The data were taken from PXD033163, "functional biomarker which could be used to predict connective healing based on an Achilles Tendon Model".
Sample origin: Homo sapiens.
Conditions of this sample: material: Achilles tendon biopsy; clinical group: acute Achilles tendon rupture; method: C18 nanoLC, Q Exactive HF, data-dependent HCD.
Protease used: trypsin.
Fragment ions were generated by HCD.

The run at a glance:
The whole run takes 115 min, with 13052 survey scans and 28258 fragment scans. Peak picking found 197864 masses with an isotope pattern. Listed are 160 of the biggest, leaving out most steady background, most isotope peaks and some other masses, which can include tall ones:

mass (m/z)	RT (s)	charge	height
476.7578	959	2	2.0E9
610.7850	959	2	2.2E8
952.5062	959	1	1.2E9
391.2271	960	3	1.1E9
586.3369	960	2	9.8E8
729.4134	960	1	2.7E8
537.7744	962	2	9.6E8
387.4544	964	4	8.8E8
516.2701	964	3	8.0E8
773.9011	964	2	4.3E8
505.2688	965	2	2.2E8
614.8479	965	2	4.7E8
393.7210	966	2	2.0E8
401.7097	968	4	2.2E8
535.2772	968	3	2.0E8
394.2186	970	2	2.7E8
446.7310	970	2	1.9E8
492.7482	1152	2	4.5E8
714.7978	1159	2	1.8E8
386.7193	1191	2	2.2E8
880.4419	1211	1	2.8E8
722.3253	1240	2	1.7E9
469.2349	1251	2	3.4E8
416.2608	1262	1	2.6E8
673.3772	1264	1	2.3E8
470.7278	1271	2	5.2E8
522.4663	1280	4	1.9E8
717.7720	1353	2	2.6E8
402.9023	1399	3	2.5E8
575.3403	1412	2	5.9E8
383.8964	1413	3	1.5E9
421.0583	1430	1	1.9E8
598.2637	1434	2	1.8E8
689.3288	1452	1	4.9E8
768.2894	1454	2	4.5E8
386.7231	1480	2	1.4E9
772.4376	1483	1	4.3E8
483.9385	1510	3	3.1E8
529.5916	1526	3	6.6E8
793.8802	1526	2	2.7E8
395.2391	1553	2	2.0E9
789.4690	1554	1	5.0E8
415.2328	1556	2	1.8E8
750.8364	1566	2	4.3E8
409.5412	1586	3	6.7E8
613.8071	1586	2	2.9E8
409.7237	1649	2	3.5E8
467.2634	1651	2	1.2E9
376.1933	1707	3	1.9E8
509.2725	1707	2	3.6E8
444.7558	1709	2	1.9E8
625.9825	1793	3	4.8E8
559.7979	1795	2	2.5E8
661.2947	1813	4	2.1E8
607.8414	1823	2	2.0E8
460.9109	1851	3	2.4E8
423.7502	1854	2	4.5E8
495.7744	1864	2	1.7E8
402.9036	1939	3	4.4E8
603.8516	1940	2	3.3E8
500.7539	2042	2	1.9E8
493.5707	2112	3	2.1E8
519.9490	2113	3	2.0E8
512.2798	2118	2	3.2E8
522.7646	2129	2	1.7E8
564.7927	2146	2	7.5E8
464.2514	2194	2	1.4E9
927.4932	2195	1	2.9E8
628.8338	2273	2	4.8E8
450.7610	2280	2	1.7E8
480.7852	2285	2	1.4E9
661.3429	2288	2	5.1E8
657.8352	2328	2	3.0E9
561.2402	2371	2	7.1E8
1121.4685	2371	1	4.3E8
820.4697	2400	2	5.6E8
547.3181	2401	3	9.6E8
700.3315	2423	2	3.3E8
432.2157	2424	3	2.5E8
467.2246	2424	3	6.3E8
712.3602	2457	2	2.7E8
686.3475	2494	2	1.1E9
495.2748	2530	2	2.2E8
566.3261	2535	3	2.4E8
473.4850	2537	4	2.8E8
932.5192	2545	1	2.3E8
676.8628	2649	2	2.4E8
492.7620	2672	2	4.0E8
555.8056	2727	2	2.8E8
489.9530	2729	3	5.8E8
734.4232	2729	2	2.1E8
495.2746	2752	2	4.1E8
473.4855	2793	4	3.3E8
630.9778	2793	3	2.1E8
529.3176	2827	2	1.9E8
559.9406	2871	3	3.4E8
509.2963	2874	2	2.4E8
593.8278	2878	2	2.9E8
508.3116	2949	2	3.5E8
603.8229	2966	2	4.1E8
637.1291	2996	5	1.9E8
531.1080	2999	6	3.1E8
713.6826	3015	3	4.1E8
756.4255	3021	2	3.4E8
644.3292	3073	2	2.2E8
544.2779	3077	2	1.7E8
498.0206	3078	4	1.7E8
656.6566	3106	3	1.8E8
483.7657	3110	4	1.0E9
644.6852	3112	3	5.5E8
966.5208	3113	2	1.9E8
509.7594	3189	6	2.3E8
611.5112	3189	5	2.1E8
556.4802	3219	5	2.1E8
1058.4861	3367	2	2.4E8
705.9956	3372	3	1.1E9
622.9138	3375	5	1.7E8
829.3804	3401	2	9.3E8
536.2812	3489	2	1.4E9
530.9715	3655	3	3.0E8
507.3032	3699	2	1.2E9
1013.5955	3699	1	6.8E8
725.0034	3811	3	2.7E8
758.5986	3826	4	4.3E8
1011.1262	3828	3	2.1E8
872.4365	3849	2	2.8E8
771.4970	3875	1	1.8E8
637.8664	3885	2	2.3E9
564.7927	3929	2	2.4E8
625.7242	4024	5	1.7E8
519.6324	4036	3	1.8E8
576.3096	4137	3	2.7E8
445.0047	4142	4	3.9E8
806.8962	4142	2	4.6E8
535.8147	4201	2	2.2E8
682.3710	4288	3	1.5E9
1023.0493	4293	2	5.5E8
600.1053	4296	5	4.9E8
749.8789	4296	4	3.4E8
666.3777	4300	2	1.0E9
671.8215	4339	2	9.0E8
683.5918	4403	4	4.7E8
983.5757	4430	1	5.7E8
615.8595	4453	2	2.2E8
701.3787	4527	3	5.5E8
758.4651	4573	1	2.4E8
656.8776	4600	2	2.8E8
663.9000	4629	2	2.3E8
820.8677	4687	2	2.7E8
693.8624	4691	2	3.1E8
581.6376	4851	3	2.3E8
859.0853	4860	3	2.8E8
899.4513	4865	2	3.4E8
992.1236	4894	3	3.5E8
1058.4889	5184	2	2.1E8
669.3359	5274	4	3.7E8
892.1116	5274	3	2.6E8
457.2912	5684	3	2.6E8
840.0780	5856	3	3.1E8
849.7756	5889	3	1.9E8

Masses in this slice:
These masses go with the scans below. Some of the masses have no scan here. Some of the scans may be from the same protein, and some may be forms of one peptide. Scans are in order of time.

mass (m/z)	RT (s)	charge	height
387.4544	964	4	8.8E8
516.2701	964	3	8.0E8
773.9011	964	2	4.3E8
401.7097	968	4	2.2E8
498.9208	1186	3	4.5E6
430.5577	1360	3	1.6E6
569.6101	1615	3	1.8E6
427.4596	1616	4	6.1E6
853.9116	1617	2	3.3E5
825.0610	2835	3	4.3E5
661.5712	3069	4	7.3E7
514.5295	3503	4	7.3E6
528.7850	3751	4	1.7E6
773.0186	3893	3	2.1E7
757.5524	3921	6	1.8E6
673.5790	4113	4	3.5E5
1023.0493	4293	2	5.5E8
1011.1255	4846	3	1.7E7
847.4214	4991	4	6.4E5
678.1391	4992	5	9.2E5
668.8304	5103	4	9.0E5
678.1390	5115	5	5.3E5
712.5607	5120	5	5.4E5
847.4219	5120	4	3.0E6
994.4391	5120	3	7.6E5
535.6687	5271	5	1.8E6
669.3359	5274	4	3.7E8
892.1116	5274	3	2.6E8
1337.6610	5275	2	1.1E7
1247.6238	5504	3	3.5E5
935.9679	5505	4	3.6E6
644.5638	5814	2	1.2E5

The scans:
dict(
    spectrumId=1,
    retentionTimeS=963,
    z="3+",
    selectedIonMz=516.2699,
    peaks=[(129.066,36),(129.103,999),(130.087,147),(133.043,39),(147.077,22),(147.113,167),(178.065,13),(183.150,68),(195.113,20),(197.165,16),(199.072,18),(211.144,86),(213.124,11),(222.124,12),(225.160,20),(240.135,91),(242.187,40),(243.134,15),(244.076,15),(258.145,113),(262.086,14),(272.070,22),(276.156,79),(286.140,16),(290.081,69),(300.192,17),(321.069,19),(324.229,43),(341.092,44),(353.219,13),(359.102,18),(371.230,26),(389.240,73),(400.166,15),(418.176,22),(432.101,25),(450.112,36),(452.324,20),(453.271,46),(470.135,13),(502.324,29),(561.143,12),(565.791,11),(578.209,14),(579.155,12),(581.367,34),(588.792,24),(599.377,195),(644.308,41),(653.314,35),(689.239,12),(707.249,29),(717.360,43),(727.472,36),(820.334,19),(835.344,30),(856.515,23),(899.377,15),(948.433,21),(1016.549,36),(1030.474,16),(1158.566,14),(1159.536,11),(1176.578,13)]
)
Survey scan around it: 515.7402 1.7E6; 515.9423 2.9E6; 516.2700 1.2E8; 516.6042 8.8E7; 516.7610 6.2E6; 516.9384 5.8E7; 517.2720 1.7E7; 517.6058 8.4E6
Candidate: LKEC[Carbamidomethyl]C[Carbamidomethyl]EKPLLEK (99%)
From: Albumin (ALB, P02768)
Ions assigned: 129.10 (y1-H2O+) | 130.09 (y1-NH3+) | 133.04 (immonium C(cam)) | 147.11 (y1+) | 225.16 (b2-NH3+) | 242.19 (b2+) | 258.15 (y2-H2O+) | 276.16 (y2+) | 300.19 (y5++) | 324.23 (internal PLL) | 353.22 (b3-H2O+) | 371.23 (b3+) | 389.24 (y3+) | 400.17 (internal KEC[Carbamidomethyl]-H2O) | 418.18 (internal KEC[Carbamidomethyl]) | 432.10 (internal EC[Carbamidomethyl]C[Carbamidomethyl]-H2O) | 450.11 (internal EC[Carbamidomethyl]C[Carbamidomethyl]) | 452.32 (internal KPLL) | 453.27 (internal PLLE) | 502.32 (y4+) | 578.21 (internal KEC[Carbamidomethyl]C[Carbamidomethyl]) | 579.16 (internal EC[Carbamidomethyl]C[Carbamidomethyl]E) | 581.37 (y5-H2O+) | 588.79 (y9++) | 599.38 (y5+) | 644.31 (y10-H2O++) | 653.31 (y10++) | 717.36 (y11++) | 727.47 (y6+) | 820.33 (b6+) | 856.52 (y7+) | 948.43 (b7+) | 1016.55 (y8+) | 1158.57 (b9+) | 1176.58 (y9+)

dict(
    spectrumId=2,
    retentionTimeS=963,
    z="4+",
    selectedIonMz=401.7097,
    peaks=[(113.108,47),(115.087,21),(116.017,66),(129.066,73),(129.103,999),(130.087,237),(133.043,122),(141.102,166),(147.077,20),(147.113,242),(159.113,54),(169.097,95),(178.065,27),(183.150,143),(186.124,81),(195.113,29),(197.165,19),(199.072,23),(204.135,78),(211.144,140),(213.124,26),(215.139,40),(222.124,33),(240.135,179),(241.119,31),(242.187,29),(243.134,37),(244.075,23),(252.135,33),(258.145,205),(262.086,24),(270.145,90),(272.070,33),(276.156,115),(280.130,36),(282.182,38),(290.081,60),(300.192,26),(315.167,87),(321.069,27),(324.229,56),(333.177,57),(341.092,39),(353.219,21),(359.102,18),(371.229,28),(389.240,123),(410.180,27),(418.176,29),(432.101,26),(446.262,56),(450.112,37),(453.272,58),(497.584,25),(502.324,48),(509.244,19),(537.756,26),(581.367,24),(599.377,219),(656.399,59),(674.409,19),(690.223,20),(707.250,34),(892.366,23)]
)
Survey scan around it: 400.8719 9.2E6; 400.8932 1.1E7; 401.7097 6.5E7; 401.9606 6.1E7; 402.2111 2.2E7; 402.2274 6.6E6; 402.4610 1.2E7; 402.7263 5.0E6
Candidate: LKEC[Carbamidomethyl]C[Carbamidomethyl]EK[Carbamidomethyl]PLLEK (30%) / [Carbamidomethyl]-LKEC[Carbamidomethyl]C[Carbamidomethyl]EKPLLEK (25%) / LKEC[Carbamidomethyl]C[Carbamidomethyl]E[Carbamidomethyl]KPLLEK (15%)
Too few site-determining ions to place the modification firmly.
From: Albumin (ALB, P02768), if the peptide is right
Ions assigned (best match): 129.10 (y1-H2O+) | 130.09 (y1-NH3+) | 133.04 (immonium C(cam)) | 147.11 (y1+) | 242.19 (b2+) | 258.15 (y2-H2O+) | 276.16 (y2+) | 300.19 (y5++) | 324.23 (internal PLL) | 353.22 (b3-H2O+) | 371.23 (b3+) | 389.24 (y3+) | 418.18 (internal KEC[Carbamidomethyl]) | 432.10 (internal EC[Carbamidomethyl]C[Carbamidomethyl]-H2O) | 450.11 (internal EC[Carbamidomethyl]C[Carbamidomethyl]) | 453.27 (internal PLLE) | 497.58 (y11+++) | 502.32 (y4+) | 581.37 (y5-H2O+) | 599.38 (y5+)

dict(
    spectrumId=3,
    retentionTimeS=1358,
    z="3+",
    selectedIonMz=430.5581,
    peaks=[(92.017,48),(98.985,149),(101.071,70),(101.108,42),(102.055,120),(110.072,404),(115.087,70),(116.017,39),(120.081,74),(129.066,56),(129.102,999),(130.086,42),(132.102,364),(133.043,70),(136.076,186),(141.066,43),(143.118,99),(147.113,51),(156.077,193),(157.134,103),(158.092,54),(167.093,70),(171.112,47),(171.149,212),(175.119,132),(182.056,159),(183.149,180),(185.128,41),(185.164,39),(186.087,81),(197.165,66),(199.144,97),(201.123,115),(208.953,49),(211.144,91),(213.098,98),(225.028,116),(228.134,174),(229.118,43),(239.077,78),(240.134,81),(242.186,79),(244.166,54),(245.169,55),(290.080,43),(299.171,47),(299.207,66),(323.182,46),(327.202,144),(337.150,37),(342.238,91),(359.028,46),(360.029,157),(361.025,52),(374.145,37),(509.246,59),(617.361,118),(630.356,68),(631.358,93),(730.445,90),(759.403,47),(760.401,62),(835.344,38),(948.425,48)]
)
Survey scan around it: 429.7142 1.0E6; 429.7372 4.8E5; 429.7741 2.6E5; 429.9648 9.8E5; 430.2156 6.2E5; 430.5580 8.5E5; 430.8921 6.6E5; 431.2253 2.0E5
Compared with scan 1, this peptide measures about 257.14 Da lighter. Shared peaks include scan 1's b2+ and b7+. Moved by the same mass: scan 1's y3+ to 132.10 (y1+ here), y5+ to 342.24 (y3+ here), y8+ to 759.40 (y6+ here).
Candidate: LKEC[Carbamidomethyl]C[Carbamidomethyl]EKPLL (50%)
From: Albumin (ALB, P02768), if the peptide is right
Ions assigned: 101.11 (immonium K) | 102.06 (immonium E) | 132.10 (y1+) | 133.04 (immonium C(cam)) | 242.19 (b2+) | 342.24 (y3+) | 759.40 (y6+) | 948.43 (b7+)

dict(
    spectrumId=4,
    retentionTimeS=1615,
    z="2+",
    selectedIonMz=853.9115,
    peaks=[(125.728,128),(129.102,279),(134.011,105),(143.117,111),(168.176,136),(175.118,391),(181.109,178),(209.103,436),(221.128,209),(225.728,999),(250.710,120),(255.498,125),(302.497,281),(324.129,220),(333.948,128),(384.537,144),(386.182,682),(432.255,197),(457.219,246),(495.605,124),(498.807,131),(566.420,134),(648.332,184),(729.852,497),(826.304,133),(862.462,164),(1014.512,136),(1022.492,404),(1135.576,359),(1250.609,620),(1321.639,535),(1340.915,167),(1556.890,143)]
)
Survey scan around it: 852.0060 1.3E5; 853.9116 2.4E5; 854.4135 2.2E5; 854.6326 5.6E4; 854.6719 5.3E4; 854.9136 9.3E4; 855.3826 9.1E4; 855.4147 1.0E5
Candidate: TFHADIC[Carbamidomethyl]TLSEKER (99%)
From: Albumin (ALB, P02768)
Ions assigned: 175.12 (y1+) | 181.11 (internal HA-CO) | 209.10 (internal HA) | 221.13 (a2+) | 324.13 (internal HAD) | 386.18 (b3+) | 432.26 (y3+) | 457.22 (b4+) | 648.33 (y5+) | 729.85 (y12++) | 862.46 (y7+) | 1022.49 (y8+) | 1135.58 (y9+) | 1250.61 (y10+) | 1321.64 (y11+)

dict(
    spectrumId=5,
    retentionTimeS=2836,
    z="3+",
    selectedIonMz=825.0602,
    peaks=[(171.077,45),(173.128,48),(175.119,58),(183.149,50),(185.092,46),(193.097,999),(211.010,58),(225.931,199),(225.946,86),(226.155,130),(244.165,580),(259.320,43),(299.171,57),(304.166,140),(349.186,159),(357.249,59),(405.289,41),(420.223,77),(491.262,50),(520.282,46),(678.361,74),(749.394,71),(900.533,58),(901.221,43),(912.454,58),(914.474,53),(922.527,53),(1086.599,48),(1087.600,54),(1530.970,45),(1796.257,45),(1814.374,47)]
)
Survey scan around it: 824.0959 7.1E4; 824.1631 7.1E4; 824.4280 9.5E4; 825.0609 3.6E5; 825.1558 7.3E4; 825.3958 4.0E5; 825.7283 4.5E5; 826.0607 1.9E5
Candidate: [Carbamidomethyl]-YKAAFTEC[Carbamidomethyl]C[Carbamidomethyl]QAADKAAC[Carbamidomethyl]LLPK (35%)
From: Albumin (ALB, P02768), if the peptide is right
Ions assigned: 193.10 (a1+) | 226.16 (y2-H2O+) | 244.17 (y2+) | 349.19 (b2+) | 357.25 (y3+) | 420.22 (b3+) | 491.26 (b4+) | 900.53 (y8+) | 1086.60 (y10+) | 1087.60 (y10+ iso1)

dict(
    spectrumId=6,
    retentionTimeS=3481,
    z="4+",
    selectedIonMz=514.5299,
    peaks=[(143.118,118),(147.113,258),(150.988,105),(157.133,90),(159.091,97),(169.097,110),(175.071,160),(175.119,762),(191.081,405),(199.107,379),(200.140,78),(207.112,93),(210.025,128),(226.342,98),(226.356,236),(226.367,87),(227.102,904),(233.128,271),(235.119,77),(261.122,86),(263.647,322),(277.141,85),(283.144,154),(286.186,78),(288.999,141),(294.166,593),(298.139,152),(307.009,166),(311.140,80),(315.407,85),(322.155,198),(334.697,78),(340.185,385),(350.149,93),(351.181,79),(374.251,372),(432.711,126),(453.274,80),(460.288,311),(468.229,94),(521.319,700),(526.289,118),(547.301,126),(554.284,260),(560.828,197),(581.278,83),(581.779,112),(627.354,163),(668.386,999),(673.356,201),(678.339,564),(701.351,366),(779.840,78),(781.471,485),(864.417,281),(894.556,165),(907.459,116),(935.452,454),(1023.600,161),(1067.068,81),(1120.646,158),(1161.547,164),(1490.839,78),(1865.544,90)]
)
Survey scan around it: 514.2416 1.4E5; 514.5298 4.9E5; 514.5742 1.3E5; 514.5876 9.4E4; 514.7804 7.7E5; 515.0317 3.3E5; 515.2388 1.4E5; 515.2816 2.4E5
Candidate: RHPYFYAPELLFFAKR (99%)
From: Albumin (ALB, P02768)
Ions assigned: 169.10 (internal AP) | 175.12 (y1+) | 199.11 (internal PE-CO) | 200.14 (internal AK) | 227.10 (internal PE) | 233.13 (internal PY-CO) | 235.12 (internal HP) | 261.12 (internal PY) | 277.14 (b2-NH3+) | 283.14 (internal YF-CO) | 286.19 (y2-NH3+) | 294.17 (b2+) | 298.14 (internal APE) | 311.14 (internal YF) | 334.70 (y5++) | 340.19 (internal PEL) | 351.18 (b5++) | 374.25 (y3+) | 432.71 (b6++) | 453.27 (internal PELL) | 468.23 (b7++) | 521.32 (y4+) | 526.29 (a4+) | 554.28 (b4+) | 560.83 (y9++) | 581.28 (b9++) | 581.78 (b9++ iso1) | 668.39 (y5+) | 673.36 (a5+) | 701.35 (b5+) | 781.47 (y6+) | 864.42 (b6+) | 894.56 (y7+) | 907.46 (a7+) | 935.45 (b7+) | 1023.60 (y8+) | 1120.65 (y9+) | 1161.55 (b9+)

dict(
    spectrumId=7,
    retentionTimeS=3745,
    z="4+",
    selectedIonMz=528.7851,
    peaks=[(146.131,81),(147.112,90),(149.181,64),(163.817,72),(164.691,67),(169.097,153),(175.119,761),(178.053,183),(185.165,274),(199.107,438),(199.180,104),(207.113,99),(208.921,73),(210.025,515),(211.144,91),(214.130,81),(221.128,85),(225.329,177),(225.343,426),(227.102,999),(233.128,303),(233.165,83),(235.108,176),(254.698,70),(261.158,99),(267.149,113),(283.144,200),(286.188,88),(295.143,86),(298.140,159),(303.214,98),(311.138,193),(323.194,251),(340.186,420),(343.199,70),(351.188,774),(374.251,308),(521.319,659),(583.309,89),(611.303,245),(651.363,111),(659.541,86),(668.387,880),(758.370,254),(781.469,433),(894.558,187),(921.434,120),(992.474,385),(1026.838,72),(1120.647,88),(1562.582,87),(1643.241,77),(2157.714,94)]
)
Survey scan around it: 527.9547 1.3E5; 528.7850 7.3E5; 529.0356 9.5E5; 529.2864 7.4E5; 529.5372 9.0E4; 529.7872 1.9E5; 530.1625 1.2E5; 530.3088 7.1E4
Compared with scan 6, the neutral mass is about 57.02 Da heavier. Shared peaks include that scan's y1+, y3+, y4+, y5+, y6+, y7+ and y9+. Shifted by that mass: that scan's b2+ to 351.19, b4+ to 611.30, b5+ to 758.37, b6+ to 921.43, b7+ to 992.47.
Candidate: [Carbamidomethyl]-RHPYFYAPELLFFAKR (80%) / RH[Carbamidomethyl]PYFYAPELLFFAKR (5%)
Too few site-determining ions to place the modification firmly.
From: Albumin (ALB, P02768)
Ions assigned (best match): 169.10 (internal AP) | 175.12 (y1+) | 199.11 (internal PE-CO) | 207.11 (internal YA-CO) | 214.13 (b1+) | 227.10 (internal PE) | 235.11 (internal YA) | 261.16 (y6+++) | 267.15 (internal FF-CO) | 283.14 (internal YF-CO) | 286.19 (y2-NH3+) | 295.14 (internal FF) | 298.14 (internal APE) | 303.21 (y2+) | 311.14 (internal YF) | 323.19 (a2+) | 340.19 (internal PEL) | 351.19 (b2+) | 374.25 (y3+) | 521.32 (y4+) | 583.31 (a4+) | 611.30 (b4+) | 651.36 (y5-NH3+) | 668.39 (y5+) | 758.37 (b5+) | 781.47 (y6+) | 894.56 (y7+) | 921.43 (b6+) | 992.47 (b7+) | 1120.65 (y9+)

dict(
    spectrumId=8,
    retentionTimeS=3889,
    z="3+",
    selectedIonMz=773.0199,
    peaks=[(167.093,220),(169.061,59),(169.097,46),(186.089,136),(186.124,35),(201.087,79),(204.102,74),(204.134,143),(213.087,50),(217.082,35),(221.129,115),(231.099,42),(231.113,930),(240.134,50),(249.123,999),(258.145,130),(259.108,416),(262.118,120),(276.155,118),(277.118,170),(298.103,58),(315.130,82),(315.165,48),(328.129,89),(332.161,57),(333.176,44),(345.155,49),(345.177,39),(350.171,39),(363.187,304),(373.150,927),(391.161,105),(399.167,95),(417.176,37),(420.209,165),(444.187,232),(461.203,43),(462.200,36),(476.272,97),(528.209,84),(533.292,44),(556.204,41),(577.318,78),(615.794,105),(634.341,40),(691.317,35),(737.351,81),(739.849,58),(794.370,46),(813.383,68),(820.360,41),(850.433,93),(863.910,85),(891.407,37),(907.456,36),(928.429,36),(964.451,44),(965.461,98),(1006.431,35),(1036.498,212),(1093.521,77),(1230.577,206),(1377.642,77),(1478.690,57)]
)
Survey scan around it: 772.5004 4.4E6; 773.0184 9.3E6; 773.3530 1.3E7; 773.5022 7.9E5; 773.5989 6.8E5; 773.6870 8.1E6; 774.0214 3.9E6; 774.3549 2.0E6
Candidate: EFNAETFTFH[Carbamidomethyl]ADIC[Carbamidomethyl]TLSEK (75%)
From: Albumin (ALB, P02768), if the peptide is right
Ions assigned: 186.09 (internal NA) | 201.09 (internal AE) | 213.09 (internal ET-H2O) | 217.08 (internal SE) | 231.10 (internal ET) | 249.12 (a2+) | 258.15 (y2-H2O+) | 259.11 (b2-H2O+) | 262.12 (internal FN) | 276.16 (y2+) | 277.12 (b2+) | 315.13 (internal NAE) | 332.16 (internal TFT-H2O) | 345.18 (y3-H2O+) | 350.17 (internal TFT) | 363.19 (y3+) | 373.15 (b3-H2O+) | 391.16 (b3+) | 444.19 (b4-H2O+) | 462.20 (b4+) | 476.27 (y4+) | 577.32 (y5+) | 615.79 (y10++) | 737.35 (y6+) | 739.85 (y12++) | 813.38 (y13++) | 850.43 (y7+) | 863.91 (y14++) | 928.43 (y15++) | 965.46 (y8+) | 1036.50 (y9+) | 1230.58 (y10+) | 1377.64 (y11+) | 1478.69 (y12+)

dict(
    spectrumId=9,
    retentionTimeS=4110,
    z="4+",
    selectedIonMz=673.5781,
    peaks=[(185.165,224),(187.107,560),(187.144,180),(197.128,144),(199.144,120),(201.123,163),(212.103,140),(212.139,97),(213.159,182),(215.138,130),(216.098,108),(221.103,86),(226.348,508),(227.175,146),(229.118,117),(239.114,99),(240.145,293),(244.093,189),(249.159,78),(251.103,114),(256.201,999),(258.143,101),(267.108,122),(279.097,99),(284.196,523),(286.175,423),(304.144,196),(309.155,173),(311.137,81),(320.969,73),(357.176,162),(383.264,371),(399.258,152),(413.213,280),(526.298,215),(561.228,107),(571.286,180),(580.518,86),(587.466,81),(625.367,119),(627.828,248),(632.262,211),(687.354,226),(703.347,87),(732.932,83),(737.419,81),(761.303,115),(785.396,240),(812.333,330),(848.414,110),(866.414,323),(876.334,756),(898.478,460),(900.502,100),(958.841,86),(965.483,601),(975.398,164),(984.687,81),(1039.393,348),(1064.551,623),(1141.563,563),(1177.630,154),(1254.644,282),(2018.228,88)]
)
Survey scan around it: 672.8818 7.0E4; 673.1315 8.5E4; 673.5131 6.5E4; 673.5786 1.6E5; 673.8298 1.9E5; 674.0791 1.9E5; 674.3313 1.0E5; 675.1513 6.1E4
Candidate: RM[Oxidation]PC[Carbamidomethyl]AEDYLSVVLN[Deamidated]QLC[Carbamidomethyl]VLHEK (75%) / RM[Oxidation]PC[Carbamidomethyl]AEDYLSVVLNQ[Deamidated]LC[Carbamidomethyl]VLHEK (20%)
Too few site-determining ions to place the modification firmly.
From: Albumin (ALB, P02768)
Ions assigned (best match): 240.15 (b2-CH4SO+) | 258.14 (y2-H2O+) | 286.18 (internal SVV) | 304.14 (b2+) | 357.18 (internal LN[Deamidated]Q) | 399.26 (internal LSVV) | 413.21 (y3+) | 526.30 (y4+) | 561.23 (b4+) | 571.29 (y9++) | 625.37 (y5+) | 627.83 (y10++) | 632.26 (b5+) | 687.35 (y17+++) | 761.30 (b6+) | 785.40 (y6+) | 812.33 (b7-CH4SO+) | 876.33 (b7+) | 898.48 (y7+) | 975.40 (b8-CH4SO+) | 1039.39 (b8+) | 1141.56 (y9+) | 1254.64 (y10+)

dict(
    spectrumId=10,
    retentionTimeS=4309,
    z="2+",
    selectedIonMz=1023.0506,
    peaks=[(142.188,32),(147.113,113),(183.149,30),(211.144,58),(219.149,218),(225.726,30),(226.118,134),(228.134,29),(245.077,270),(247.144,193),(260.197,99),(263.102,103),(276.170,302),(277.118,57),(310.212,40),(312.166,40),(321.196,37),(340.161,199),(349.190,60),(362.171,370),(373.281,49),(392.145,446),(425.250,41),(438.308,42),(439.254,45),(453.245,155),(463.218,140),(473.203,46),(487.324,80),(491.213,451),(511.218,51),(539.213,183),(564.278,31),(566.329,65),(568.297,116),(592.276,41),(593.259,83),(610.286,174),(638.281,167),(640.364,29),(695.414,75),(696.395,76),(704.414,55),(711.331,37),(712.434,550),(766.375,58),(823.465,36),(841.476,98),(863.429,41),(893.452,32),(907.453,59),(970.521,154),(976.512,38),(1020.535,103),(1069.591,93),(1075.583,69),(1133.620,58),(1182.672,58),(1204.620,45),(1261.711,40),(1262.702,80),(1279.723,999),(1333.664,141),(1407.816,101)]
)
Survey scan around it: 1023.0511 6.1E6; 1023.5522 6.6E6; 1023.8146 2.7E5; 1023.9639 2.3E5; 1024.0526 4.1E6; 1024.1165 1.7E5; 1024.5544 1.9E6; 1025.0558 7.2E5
Candidate: VFDEFKPLVEEPQNLIK (99%)
From: Albumin (ALB, P02768)
Ions assigned: 147.11 (y1+) | 183.15 (internal PL-CO) | 211.14 (internal PL) | 219.15 (a2+) | 226.12 (internal PQ) | 228.13 (internal NL) | 245.08 (internal DE) | 247.14 (b2+) | 260.20 (y2+) | 263.10 (internal FD) | 276.17 (internal FK) | 277.12 (internal EF) | 310.21 (internal PLV) | 340.16 (internal PQN) | 362.17 (b3+) | 373.28 (y3+) | 392.15 (internal FDE) | 438.31 (internal KPLV) | 439.25 (internal PLVE) | 453.25 (internal PQNL) | 463.22 (a4+) | 473.20 (b4-H2O+) | 487.32 (y4+) | 491.21 (b4+) | 539.21 (internal FDEF) | 566.33 (internal PQNLI) | 568.30 (internal PLVEE) | 610.29 (a5+) | 638.28 (b5+) | 640.36 (y11++) | 695.41 (y6-NH3+) | 704.41 (y12++) | 712.43 (y6+) | 766.38 (b6+) | 823.47 (y7-H2O+) | 841.48 (y7+) | 863.43 (b7+) | 893.45 (b15++) | 970.52 (y8+) | 976.51 (b8+) | 1069.59 (y9+) | 1075.58 (b9+) | 1182.67 (y10+) | 1204.62 (b10+) | 1261.71 (y11-H2O+) | 1262.70 (y11-NH3+) | 1279.72 (y11+) | 1333.66 (b11+) | 1407.82 (y12+)

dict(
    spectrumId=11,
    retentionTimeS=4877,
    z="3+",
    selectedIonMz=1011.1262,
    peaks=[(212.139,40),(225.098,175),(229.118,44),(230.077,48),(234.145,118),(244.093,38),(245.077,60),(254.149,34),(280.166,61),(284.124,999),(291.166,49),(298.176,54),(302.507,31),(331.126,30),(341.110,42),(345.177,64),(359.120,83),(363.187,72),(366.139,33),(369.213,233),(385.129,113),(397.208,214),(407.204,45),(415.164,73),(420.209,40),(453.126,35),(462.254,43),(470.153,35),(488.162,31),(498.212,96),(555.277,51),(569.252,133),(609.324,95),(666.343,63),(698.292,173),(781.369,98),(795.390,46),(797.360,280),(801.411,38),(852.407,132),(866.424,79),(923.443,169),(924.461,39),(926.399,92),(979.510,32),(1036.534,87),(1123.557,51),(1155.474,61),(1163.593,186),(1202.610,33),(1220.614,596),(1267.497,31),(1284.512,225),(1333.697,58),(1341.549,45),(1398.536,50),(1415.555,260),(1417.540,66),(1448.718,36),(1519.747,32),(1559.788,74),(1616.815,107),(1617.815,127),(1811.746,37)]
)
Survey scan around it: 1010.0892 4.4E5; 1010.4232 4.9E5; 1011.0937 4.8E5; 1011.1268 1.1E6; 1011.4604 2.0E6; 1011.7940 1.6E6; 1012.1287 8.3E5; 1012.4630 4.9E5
Candidate: SHC[Carbamidomethyl]IAEVENDEMPADLPSLAAD[Carbamidomethyl]FVESK (75%)
From: Albumin (ALB, P02768), if the peptide is right
Ions assigned: 225.10 (b2+) | 229.12 (internal EV) | 230.08 (internal ND) | 234.15 (y2+) | 244.09 (internal EN) | 245.08 (internal DE) | 280.17 (internal LPS-H2O) | 284.12 (internal PAD) | 298.18 (internal LPS) | 341.11 (internal END-H2O) | 345.18 (y3-H2O+) | 359.12 (internal END) | 363.19 (y3+) | 369.21 (internal PSLA) | 385.13 (b3+) | 397.21 (internal PADL) | 415.16 (internal MPAD) | 462.25 (y4+) | 488.16 (internal ENDE) | 498.21 (b4+) | 569.25 (b5+) | 609.32 (y5+) | 698.29 (b6+) | 781.37 (y6+) | 797.36 (b7+) | 852.41 (y7+) | 923.44 (y8+) | 926.40 (b8+) | 1036.53 (y9+) | 1123.56 (y10+) | 1155.47 (b10+) | 1202.61 (y11-H2O+) | 1220.61 (y11+) | 1267.50 (b11-NH3+) | 1284.51 (b11+) | 1333.70 (y12+) | 1398.54 (b12-NH3+) | 1415.56 (b12+) | 1448.72 (y13+) | 1519.75 (y14+) | 1616.82 (y15+) | 1617.82 (y15+ iso1) | 1811.75 (b16+)

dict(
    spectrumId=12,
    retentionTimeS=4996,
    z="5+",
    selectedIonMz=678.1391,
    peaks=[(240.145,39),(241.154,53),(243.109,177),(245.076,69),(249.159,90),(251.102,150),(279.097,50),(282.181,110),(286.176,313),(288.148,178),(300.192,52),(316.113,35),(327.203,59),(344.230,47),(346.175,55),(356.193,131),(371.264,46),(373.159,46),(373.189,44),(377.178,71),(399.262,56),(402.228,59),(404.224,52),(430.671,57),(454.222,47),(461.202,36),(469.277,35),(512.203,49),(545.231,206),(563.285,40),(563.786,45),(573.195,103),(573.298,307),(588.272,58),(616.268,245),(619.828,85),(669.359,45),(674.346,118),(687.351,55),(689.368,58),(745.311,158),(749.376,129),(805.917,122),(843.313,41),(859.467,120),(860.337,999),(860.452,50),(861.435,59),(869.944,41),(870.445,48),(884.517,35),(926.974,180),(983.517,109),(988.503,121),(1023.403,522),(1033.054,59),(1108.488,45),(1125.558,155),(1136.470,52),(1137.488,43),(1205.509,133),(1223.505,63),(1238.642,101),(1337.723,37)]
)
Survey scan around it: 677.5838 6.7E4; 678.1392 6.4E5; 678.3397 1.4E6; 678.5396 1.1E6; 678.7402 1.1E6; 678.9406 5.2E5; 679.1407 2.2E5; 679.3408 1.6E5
Candidate: RMPC[Carbamidomethyl]AEDYLSVVLNQLC[Carbamidomethyl]VLHEK[Carbamidomethyl]TPVSDR (85%)
From: Albumin (ALB, P02768)
Ions assigned: 243.11 (internal NQ) | 245.08 (internal ED) | 251.10 (internal DY-CO) | 279.10 (internal DY) | 282.18 (internal LSV-H2O) | 286.18 (internal SVV) | 288.15 (b2+) | 300.19 (internal LSV) | 316.11 (internal AED) | 327.20 (internal VLN) | 356.19 (internal LNQ) | 373.16 (b6++) | 373.19 (internal LC[Carbamidomethyl]V) | 377.18 (y3+) | 399.26 (internal LSVV) | 430.67 (b7++) | 469.28 (internal LNQL) | 512.20 (b8++) | 545.23 (b4+) | 563.29 (y9++) | 563.79 (y9++ iso1) | 573.20 (internal PC[Carbamidomethyl]AED) | 573.30 (y5+) | 588.27 (a5+) | 616.27 (b5+) | 619.83 (y10++) | 669.36 (y11++) | 674.35 (y6+) | 745.31 (b6+) | 749.38 (y12++) | 805.92 (y13++) | 843.31 (b7-NH3+) | 859.47 (y7+) | 860.34 (b7+) | 861.44 (y14-NH3++) | 869.94 (y14++) | 870.45 (y14++ iso1) | 926.97 (y15++) | 983.52 (y16++) | 988.50 (y8+) | 1023.40 (b8+) | 1033.05 (y17++) | 1108.49 (a9+) | 1125.56 (y9+) | 1136.47 (b9+) | 1205.51 (b10-H2O+) | 1223.51 (b10+) | 1238.64 (y10+) | 1337.72 (y11+)

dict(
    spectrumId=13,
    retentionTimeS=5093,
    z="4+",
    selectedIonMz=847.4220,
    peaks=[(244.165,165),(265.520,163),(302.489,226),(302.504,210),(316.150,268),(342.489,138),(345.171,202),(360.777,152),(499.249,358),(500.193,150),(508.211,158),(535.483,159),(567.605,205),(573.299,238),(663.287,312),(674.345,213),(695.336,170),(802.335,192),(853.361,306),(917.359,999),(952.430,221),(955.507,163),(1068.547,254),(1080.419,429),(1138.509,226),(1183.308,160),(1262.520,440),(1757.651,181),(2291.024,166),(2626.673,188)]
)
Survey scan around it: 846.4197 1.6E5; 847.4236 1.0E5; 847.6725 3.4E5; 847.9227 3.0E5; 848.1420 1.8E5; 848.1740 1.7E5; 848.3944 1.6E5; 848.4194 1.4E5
Candidate: [Carbamidomethyl]-RMPC[Carbamidomethyl]AEDYLSVVLNQLC[Carbamidomethyl]VLHEKTPVSDR (35%)
From: Albumin (ALB, P02768), if the peptide is right
Ions assigned: 345.17 (b2+) | 573.30 (y5+) | 674.35 (y6+) | 802.34 (b6+) | 917.36 (b7+) | 1068.55 (y9+) | 1080.42 (b8+) | 1262.52 (b10-H2O+)

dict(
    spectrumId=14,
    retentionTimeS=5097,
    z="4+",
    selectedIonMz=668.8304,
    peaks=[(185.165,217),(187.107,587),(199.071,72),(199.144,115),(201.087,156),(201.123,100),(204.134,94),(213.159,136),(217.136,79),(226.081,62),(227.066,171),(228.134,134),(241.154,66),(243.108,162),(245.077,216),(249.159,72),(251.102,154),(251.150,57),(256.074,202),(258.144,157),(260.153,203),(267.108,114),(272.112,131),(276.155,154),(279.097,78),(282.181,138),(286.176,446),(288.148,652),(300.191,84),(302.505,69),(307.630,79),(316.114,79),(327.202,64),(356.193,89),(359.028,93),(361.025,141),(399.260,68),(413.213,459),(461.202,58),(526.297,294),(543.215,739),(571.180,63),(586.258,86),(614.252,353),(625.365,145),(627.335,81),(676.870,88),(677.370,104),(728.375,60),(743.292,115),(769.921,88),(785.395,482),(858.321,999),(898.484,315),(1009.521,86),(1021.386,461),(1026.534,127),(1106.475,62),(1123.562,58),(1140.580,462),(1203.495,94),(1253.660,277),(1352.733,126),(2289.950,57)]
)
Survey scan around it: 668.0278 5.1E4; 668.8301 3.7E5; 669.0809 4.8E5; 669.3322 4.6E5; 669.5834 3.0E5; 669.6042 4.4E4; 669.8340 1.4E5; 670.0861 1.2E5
Candidate: none found

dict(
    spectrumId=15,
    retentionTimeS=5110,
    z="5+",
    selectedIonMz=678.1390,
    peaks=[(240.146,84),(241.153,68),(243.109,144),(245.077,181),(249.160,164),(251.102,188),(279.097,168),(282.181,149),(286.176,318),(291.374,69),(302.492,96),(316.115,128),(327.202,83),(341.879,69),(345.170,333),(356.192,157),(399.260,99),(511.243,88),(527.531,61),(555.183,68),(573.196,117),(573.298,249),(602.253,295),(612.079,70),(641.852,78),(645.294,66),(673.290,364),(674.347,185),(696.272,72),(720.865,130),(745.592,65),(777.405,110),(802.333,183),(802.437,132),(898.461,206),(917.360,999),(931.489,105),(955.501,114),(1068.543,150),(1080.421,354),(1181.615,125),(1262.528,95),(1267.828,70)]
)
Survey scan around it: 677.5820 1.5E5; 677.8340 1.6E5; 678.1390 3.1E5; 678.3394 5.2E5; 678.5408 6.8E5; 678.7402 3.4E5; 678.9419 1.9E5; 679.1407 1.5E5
Candidate: [Carbamidomethyl]-RMPC[Carbamidomethyl]AEDYLSVVLNQLC[Carbamidomethyl]VLHEKTPVSDR (70%)
From: Albumin (ALB, P02768), if the peptide is right
Ions assigned: 243.11 (internal NQ) | 245.08 (internal ED) | 251.10 (internal DY-CO) | 279.10 (internal DY) | 286.18 (internal SVV) | 316.12 (internal AED) | 327.20 (internal VLN) | 345.17 (b2+) | 356.19 (internal LNQ) | 399.26 (internal LSVV) | 573.20 (internal PC[Carbamidomethyl]AED) | 573.30 (y5+) | 602.25 (b4+) | 645.29 (a5+) | 673.29 (b5+) | 674.35 (y6+) | 720.87 (y12++) | 777.41 (y13++) | 802.33 (b6+) | 802.44 (y7+) | 898.46 (y15++) | 917.36 (b7+) | 931.49 (y8+) | 1068.54 (y9+) | 1080.42 (b8+) | 1181.62 (y10+) | 1262.53 (b10-H2O+)

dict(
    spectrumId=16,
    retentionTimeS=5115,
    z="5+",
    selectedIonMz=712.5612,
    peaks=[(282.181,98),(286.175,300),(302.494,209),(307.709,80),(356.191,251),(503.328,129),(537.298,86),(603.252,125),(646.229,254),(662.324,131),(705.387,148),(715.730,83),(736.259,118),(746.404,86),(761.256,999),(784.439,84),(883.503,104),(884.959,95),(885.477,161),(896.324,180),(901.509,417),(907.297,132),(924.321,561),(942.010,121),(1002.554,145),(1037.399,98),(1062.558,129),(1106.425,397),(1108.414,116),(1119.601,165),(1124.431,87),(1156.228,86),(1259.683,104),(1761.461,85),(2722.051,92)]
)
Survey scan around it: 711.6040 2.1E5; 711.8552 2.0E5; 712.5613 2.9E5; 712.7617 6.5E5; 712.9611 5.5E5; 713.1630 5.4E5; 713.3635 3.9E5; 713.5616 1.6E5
Candidate: [Carbamidomethyl]-MPC[Carbamidomethyl]AEDYLSVVLNQLC[Carbamidomethyl]VLHEKTPVSDRVTK (40%)
From: Albumin (ALB, P02768), if the peptide is right
Ions assigned: 286.18 (internal SVV) | 356.19 (internal LNQ) | 503.33 (y4+) | 646.23 (b5+) | 705.39 (y6+) | 736.26 (internal PC[Carbamidomethyl]AEDY) | 746.40 (y19+++) | 761.26 (b6+) | 883.50 (y8-H2O+) | 884.96 (y15++) | 896.32 (a7+) | 901.51 (y8+) | 924.32 (b7+) | 1002.55 (y9+) | 1037.40 (b8+) | 1062.56 (y18++) | 1106.43 (b9-H2O+) | 1124.43 (b9+) | 1259.68 (y11+)

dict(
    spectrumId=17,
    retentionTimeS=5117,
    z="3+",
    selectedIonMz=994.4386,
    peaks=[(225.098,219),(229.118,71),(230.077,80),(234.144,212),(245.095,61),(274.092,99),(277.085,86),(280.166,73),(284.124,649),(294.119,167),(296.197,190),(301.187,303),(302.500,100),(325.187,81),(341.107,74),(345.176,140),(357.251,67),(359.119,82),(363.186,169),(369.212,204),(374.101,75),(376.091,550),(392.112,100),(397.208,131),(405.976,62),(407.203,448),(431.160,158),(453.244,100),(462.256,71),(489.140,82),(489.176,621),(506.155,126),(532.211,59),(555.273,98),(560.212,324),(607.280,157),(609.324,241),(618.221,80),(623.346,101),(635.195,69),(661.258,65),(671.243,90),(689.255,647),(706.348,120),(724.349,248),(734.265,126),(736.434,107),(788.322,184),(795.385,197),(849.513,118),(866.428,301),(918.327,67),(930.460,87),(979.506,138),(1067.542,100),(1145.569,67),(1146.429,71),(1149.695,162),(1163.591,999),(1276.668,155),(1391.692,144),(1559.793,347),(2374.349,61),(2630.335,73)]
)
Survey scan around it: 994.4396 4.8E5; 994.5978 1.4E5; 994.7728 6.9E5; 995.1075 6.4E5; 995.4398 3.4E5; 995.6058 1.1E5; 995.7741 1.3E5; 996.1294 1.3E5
Candidate: SHC[Trioxidation]IAEVENDEM[Oxidation]PADLPSLAADFVESK (90%)
From: Albumin (ALB, P02768)
Ions assigned: 225.10 (b2+) | 229.12 (internal EV) | 230.08 (internal ND) | 234.14 (y2+) | 245.10 (internal M[Oxidation]P) | 277.09 (internal EM[Oxidation]) | 284.12 (internal PAD) | 341.11 (internal END-H2O) | 345.18 (y3-H2O+) | 359.12 (internal END) | 363.19 (y3+) | 369.21 (internal PSLA) | 374.10 (internal DEM[Oxidation]-H2O) | 376.09 (b3+) | 392.11 (internal DEM[Oxidation]) | 397.21 (internal PADL) | 431.16 (internal M[Oxidation]PAD) | 462.26 (y4+) | 489.18 (b4+) | 506.16 (internal NDEM[Oxidation]) | 555.27 (internal PSLAAD) | 560.21 (b5+) | 609.32 (y5+) | 661.26 (a6+) | 671.24 (b6-H2O+) | 689.26 (b6+) | 724.35 (y6+) | 788.32 (b7+) | 795.39 (y7+) | 866.43 (y8+) | 979.51 (y9+) | 1146.43 (b10+) | 1163.59 (y11+) | 1276.67 (y12+) | 1391.69 (y13+) | 1559.79 (y15+)

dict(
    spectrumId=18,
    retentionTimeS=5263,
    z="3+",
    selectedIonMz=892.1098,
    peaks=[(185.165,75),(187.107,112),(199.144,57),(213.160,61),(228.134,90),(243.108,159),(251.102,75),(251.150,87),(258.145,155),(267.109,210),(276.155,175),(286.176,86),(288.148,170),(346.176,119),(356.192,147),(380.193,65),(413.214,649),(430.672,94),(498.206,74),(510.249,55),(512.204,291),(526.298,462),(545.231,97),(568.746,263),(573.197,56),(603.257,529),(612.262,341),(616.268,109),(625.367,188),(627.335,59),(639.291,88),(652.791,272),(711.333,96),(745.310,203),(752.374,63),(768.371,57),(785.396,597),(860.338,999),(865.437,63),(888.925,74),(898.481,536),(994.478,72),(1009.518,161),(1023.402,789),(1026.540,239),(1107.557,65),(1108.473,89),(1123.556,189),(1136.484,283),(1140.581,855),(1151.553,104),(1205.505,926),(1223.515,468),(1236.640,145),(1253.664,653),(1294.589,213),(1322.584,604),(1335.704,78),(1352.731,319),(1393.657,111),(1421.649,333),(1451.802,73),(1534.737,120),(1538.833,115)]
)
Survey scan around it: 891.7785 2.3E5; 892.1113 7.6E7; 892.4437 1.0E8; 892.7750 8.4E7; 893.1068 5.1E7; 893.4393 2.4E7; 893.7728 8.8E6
Compared with scan 12, this peptide measures about 712.35 Da lighter. The peaks in common include that scan's b5+, b6+, b7+, b7++, b8+, b8++, b9+ and b10+. Moved by the same mass, divided by the ion's charge: that scan's y8+ to 276.16 (y2+ here), y9+ to 413.21 (y3+ here), y10+ to 526.30 (y4+ here), y11+ to 625.37 (y5+ here), y16++ to 627.34 (y10++ here).
Candidate: RMPC[Carbamidomethyl]AEDYLSVVLNQLC[Carbamidomethyl]VLHEK (99%)
From: Albumin (ALB, P02768)
Ions assigned: 185.17 (internal VL-CO) | 187.11 (internal SV) | 199.14 (internal VV) | 213.16 (internal VL) | 228.13 (internal LN) | 243.11 (internal NQ) | 251.15 (internal LH) | 258.15 (y2-H2O+) | 267.11 (internal HE) | 276.16 (y2+) | 286.18 (internal SVV) | 288.15 (b2+) | 356.19 (internal LNQ) | 380.19 (internal LHE) | 413.21 (y3+) | 430.67 (b7++) | 510.25 (internal C[Carbamidomethyl]VLH) | 512.20 (b8++) | 526.30 (y4+) | 545.23 (b4+) | 568.75 (b9++) | 573.20 (internal PC[Carbamidomethyl]AED) | 603.26 (b10-H2O++) | 612.26 (b10++) | 616.27 (b5+) | 625.37 (y5+) | 627.34 (y10++) | 652.79 (b11-H2O++) | 711.33 (b12++) | 745.31 (b6+) | 768.37 (y6-NH3+) | 785.40 (y6+) | 860.34 (b7+) | 888.93 (b15++) | 898.48 (y7+) | 1009.52 (y8-NH3+) | 1023.40 (b8+) | 1026.54 (y8+) | 1123.56 (y9-NH3+) | 1136.48 (b9+) | 1140.58 (y9+) | 1205.51 (b10-H2O+) | 1223.52 (b10+) | 1236.64 (y10-NH3+) | 1253.66 (y10+) | 1294.59 (a11+) | 1322.58 (b11+) | 1335.70 (y11-NH3+) | 1352.73 (y11+) | 1393.66 (a12+) | 1421.65 (b12+) | 1451.80 (y12+) | 1534.74 (b13+) | 1538.83 (y13+)

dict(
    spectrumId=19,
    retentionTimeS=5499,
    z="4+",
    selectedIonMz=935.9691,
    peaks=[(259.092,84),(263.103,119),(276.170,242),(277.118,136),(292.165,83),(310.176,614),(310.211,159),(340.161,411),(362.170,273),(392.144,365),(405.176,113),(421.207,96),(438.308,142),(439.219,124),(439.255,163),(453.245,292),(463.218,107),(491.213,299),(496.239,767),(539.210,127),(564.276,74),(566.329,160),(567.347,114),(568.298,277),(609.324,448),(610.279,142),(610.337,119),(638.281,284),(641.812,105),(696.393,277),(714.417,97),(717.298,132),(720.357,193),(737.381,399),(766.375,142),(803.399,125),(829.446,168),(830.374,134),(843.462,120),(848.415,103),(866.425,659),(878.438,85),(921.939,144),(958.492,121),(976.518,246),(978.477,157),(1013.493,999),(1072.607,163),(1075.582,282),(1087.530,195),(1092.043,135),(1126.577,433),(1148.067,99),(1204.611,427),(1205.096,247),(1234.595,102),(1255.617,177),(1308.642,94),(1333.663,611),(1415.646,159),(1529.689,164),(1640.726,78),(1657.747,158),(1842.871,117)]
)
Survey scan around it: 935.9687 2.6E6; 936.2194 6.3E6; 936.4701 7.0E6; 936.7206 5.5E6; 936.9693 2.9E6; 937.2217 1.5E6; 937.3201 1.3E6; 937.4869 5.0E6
Relative to scan 10, this peptide measures about 1695.76 Da heavier. Recurring here: scan 10's b3+, b4+, b5+, b6+, b8+, b9+ and b11+. Shifted by that mass: scan 10's y1+ to 1842.87 (y14+ here).
Candidate: VFDEFKPLVEEPQNLIK[Carbamidomethyl]QNC[Carbamidomethyl]ELFEQLGEYK (90%)
From: Albumin (ALB, P02768)
Ions assigned: 259.09 (internal EE) | 263.10 (internal FD) | 276.17 (internal FK) | 277.12 (internal EF) | 292.17 (y2-H2O+) | 310.18 (y2+) | 310.21 (internal PLV) | 340.16 (internal PQN) | 362.17 (b3+) | 392.14 (internal FDE) | 405.18 (internal FEQ) | 421.21 (y3-H2O+) | 438.31 (internal KPLV) | 439.22 (y3+) | 439.26 (internal PLVE) | 453.25 (internal PQNL) | 463.22 (a4+) | 491.21 (b4+) | 496.24 (y4+) | 539.21 (internal FDEF) | 566.33 (internal PQNLI) | 568.30 (internal PLVEE) | 609.32 (y5+) | 638.28 (b5+) | 720.36 (y6-NH3+) | 737.38 (y6+) | 766.38 (b6+) | 803.40 (y19+++) | 848.42 (y7-H2O+) | 866.43 (y7+) | 921.94 (y14++) | 976.52 (b8+) | 978.48 (y15++) | 1013.49 (y8+) | 1075.58 (b9+) | 1092.04 (y17++) | 1126.58 (y9+) | 1255.62 (y10+) | 1333.66 (b11+) | 1415.65 (y11+) | 1529.69 (y12+) | 1640.73 (y13-NH3+) | 1657.75 (y13+) | 1842.87 (y14+)

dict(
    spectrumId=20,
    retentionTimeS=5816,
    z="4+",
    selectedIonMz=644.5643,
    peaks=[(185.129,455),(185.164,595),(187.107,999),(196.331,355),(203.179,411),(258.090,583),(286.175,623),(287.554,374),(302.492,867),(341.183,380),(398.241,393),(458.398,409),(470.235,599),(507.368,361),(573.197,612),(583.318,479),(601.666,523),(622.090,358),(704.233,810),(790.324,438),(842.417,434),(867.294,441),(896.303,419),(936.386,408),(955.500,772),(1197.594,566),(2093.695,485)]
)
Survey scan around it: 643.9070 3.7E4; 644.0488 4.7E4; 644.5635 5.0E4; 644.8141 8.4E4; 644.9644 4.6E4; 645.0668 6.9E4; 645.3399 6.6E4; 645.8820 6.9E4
Candidate: MPC[Carbamidomethyl]AEDYLSVVLNQLC[Carbamidomethyl]VLH[Carbamidomethyl]EK (30%) / MPC[Carbamidomethyl]AEDYLSVVLNQLC[Carbamidomethyl]VLHE[Carbamidomethyl]K (5%)
Too few site-determining ions to place the modification firmly.
From: Albumin (ALB, P02768), if the peptide is right
Ions assigned (best match): 286.18 (internal SVV) | 470.24 (y3+) | 573.20 (internal PC[Carbamidomethyl]AED) | 583.32 (y4+) | 704.23 (b6+) | 842.42 (y6+) | 867.29 (b7+) | 955.50 (y7+) | 1197.59 (y9+)

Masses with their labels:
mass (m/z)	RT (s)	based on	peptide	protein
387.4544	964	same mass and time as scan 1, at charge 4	LKEC[Carbamidomethyl]C[Carbamidomethyl]EKPLLEK	ALB
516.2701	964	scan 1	LKEC[Carbamidomethyl]C[Carbamidomethyl]EKPLLEK	ALB
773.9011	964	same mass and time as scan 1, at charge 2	LKEC[Carbamidomethyl]C[Carbamidomethyl]EKPLLEK	ALB
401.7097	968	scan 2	LKEC[Carbamidomethyl]C[Carbamidomethyl]EK[Carbamidomethyl]PLLEK (only a guess)	ALB, if the peptide is right
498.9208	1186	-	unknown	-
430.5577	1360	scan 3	LKEC[Carbamidomethyl]C[Carbamidomethyl]EKPLL (uncertain)	ALB, if the peptide is right
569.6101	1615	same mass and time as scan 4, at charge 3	TFHADIC[Carbamidomethyl]TLSEKER	ALB
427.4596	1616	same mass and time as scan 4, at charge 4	TFHADIC[Carbamidomethyl]TLSEKER	ALB
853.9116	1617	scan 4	TFHADIC[Carbamidomethyl]TLSEKER	ALB
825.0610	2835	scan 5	[Carbamidomethyl]-YKAAFTEC[Carbamidomethyl]C[Carbamidomethyl]QAADKAAC[Carbamidomethyl]LLPK (only a guess)	ALB, if the peptide is right
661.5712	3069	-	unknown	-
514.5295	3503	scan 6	RHPYFYAPELLFFAKR	ALB
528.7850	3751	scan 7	[Carbamidomethyl]-RHPYFYAPELLFFAKR (site uncertain)	ALB
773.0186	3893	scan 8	EFNAETFTFH[Carbamidomethyl]ADIC[Carbamidomethyl]TLSEK (uncertain)	ALB, if the peptide is right
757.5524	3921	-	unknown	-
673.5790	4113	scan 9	RM[Oxidation]PC[Carbamidomethyl]AEDYLSVVLN[Deamidated]QLC[Carbamidomethyl]VLHEK (site uncertain)	ALB
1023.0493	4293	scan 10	VFDEFKPLVEEPQNLIK	ALB
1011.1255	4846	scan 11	SHC[Carbamidomethyl]IAEVENDEMPADLPSLAAD[Carbamidomethyl]FVESK (uncertain)	ALB, if the peptide is right
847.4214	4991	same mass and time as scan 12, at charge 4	RMPC[Carbamidomethyl]AEDYLSVVLNQLC[Carbamidomethyl]VLHEK[Carbamidomethyl]TPVSDR	ALB
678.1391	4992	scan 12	RMPC[Carbamidomethyl]AEDYLSVVLNQLC[Carbamidomethyl]VLHEK[Carbamidomethyl]TPVSDR	ALB
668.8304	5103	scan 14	unknown	-
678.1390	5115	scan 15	[Carbamidomethyl]-RMPC[Carbamidomethyl]AEDYLSVVLNQLC[Carbamidomethyl]VLHEKTPVSDR (uncertain)	ALB, if the peptide is right
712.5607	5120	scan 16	[Carbamidomethyl]-MPC[Carbamidomethyl]AEDYLSVVLNQLC[Carbamidomethyl]VLHEKTPVSDRVTK (only a guess)	ALB, if the peptide is right
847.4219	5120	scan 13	[Carbamidomethyl]-RMPC[Carbamidomethyl]AEDYLSVVLNQLC[Carbamidomethyl]VLHEKTPVSDR (only a guess)	ALB, if the peptide is right
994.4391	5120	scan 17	SHC[Trioxidation]IAEVENDEM[Oxidation]PADLPSLAADFVESK	ALB
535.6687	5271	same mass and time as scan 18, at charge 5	RMPC[Carbamidomethyl]AEDYLSVVLNQLC[Carbamidomethyl]VLHEK	ALB
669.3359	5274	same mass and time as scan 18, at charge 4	RMPC[Carbamidomethyl]AEDYLSVVLNQLC[Carbamidomethyl]VLHEK	ALB
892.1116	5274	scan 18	RMPC[Carbamidomethyl]AEDYLSVVLNQLC[Carbamidomethyl]VLHEK	ALB
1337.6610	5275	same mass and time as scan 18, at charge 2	RMPC[Carbamidomethyl]AEDYLSVVLNQLC[Carbamidomethyl]VLHEK	ALB
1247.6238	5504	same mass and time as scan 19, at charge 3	VFDEFKPLVEEPQNLIK[Carbamidomethyl]QNC[Carbamidomethyl]ELFEQLGEYK	ALB
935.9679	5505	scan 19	VFDEFKPLVEEPQNLIK[Carbamidomethyl]QNC[Carbamidomethyl]ELFEQLGEYK	ALB
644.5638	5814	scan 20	MPC[Carbamidomethyl]AEDYLSVVLNQLC[Carbamidomethyl]VLH[Carbamidomethyl]EK (only a guess)	ALB, if the peptide is right

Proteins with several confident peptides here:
- Scans 1, 4, 6, 7, 9, 10, 12, 17, 18 and 19: 8 peptides of Albumin (ALB, P02768). These scans cover residues 169-184, 299-337, 397-426, 469-496 and 532-545 of its 609 residues. Scans 2, 3, 5, 8, 11, 13, 15, 16 and 20 may belong here too.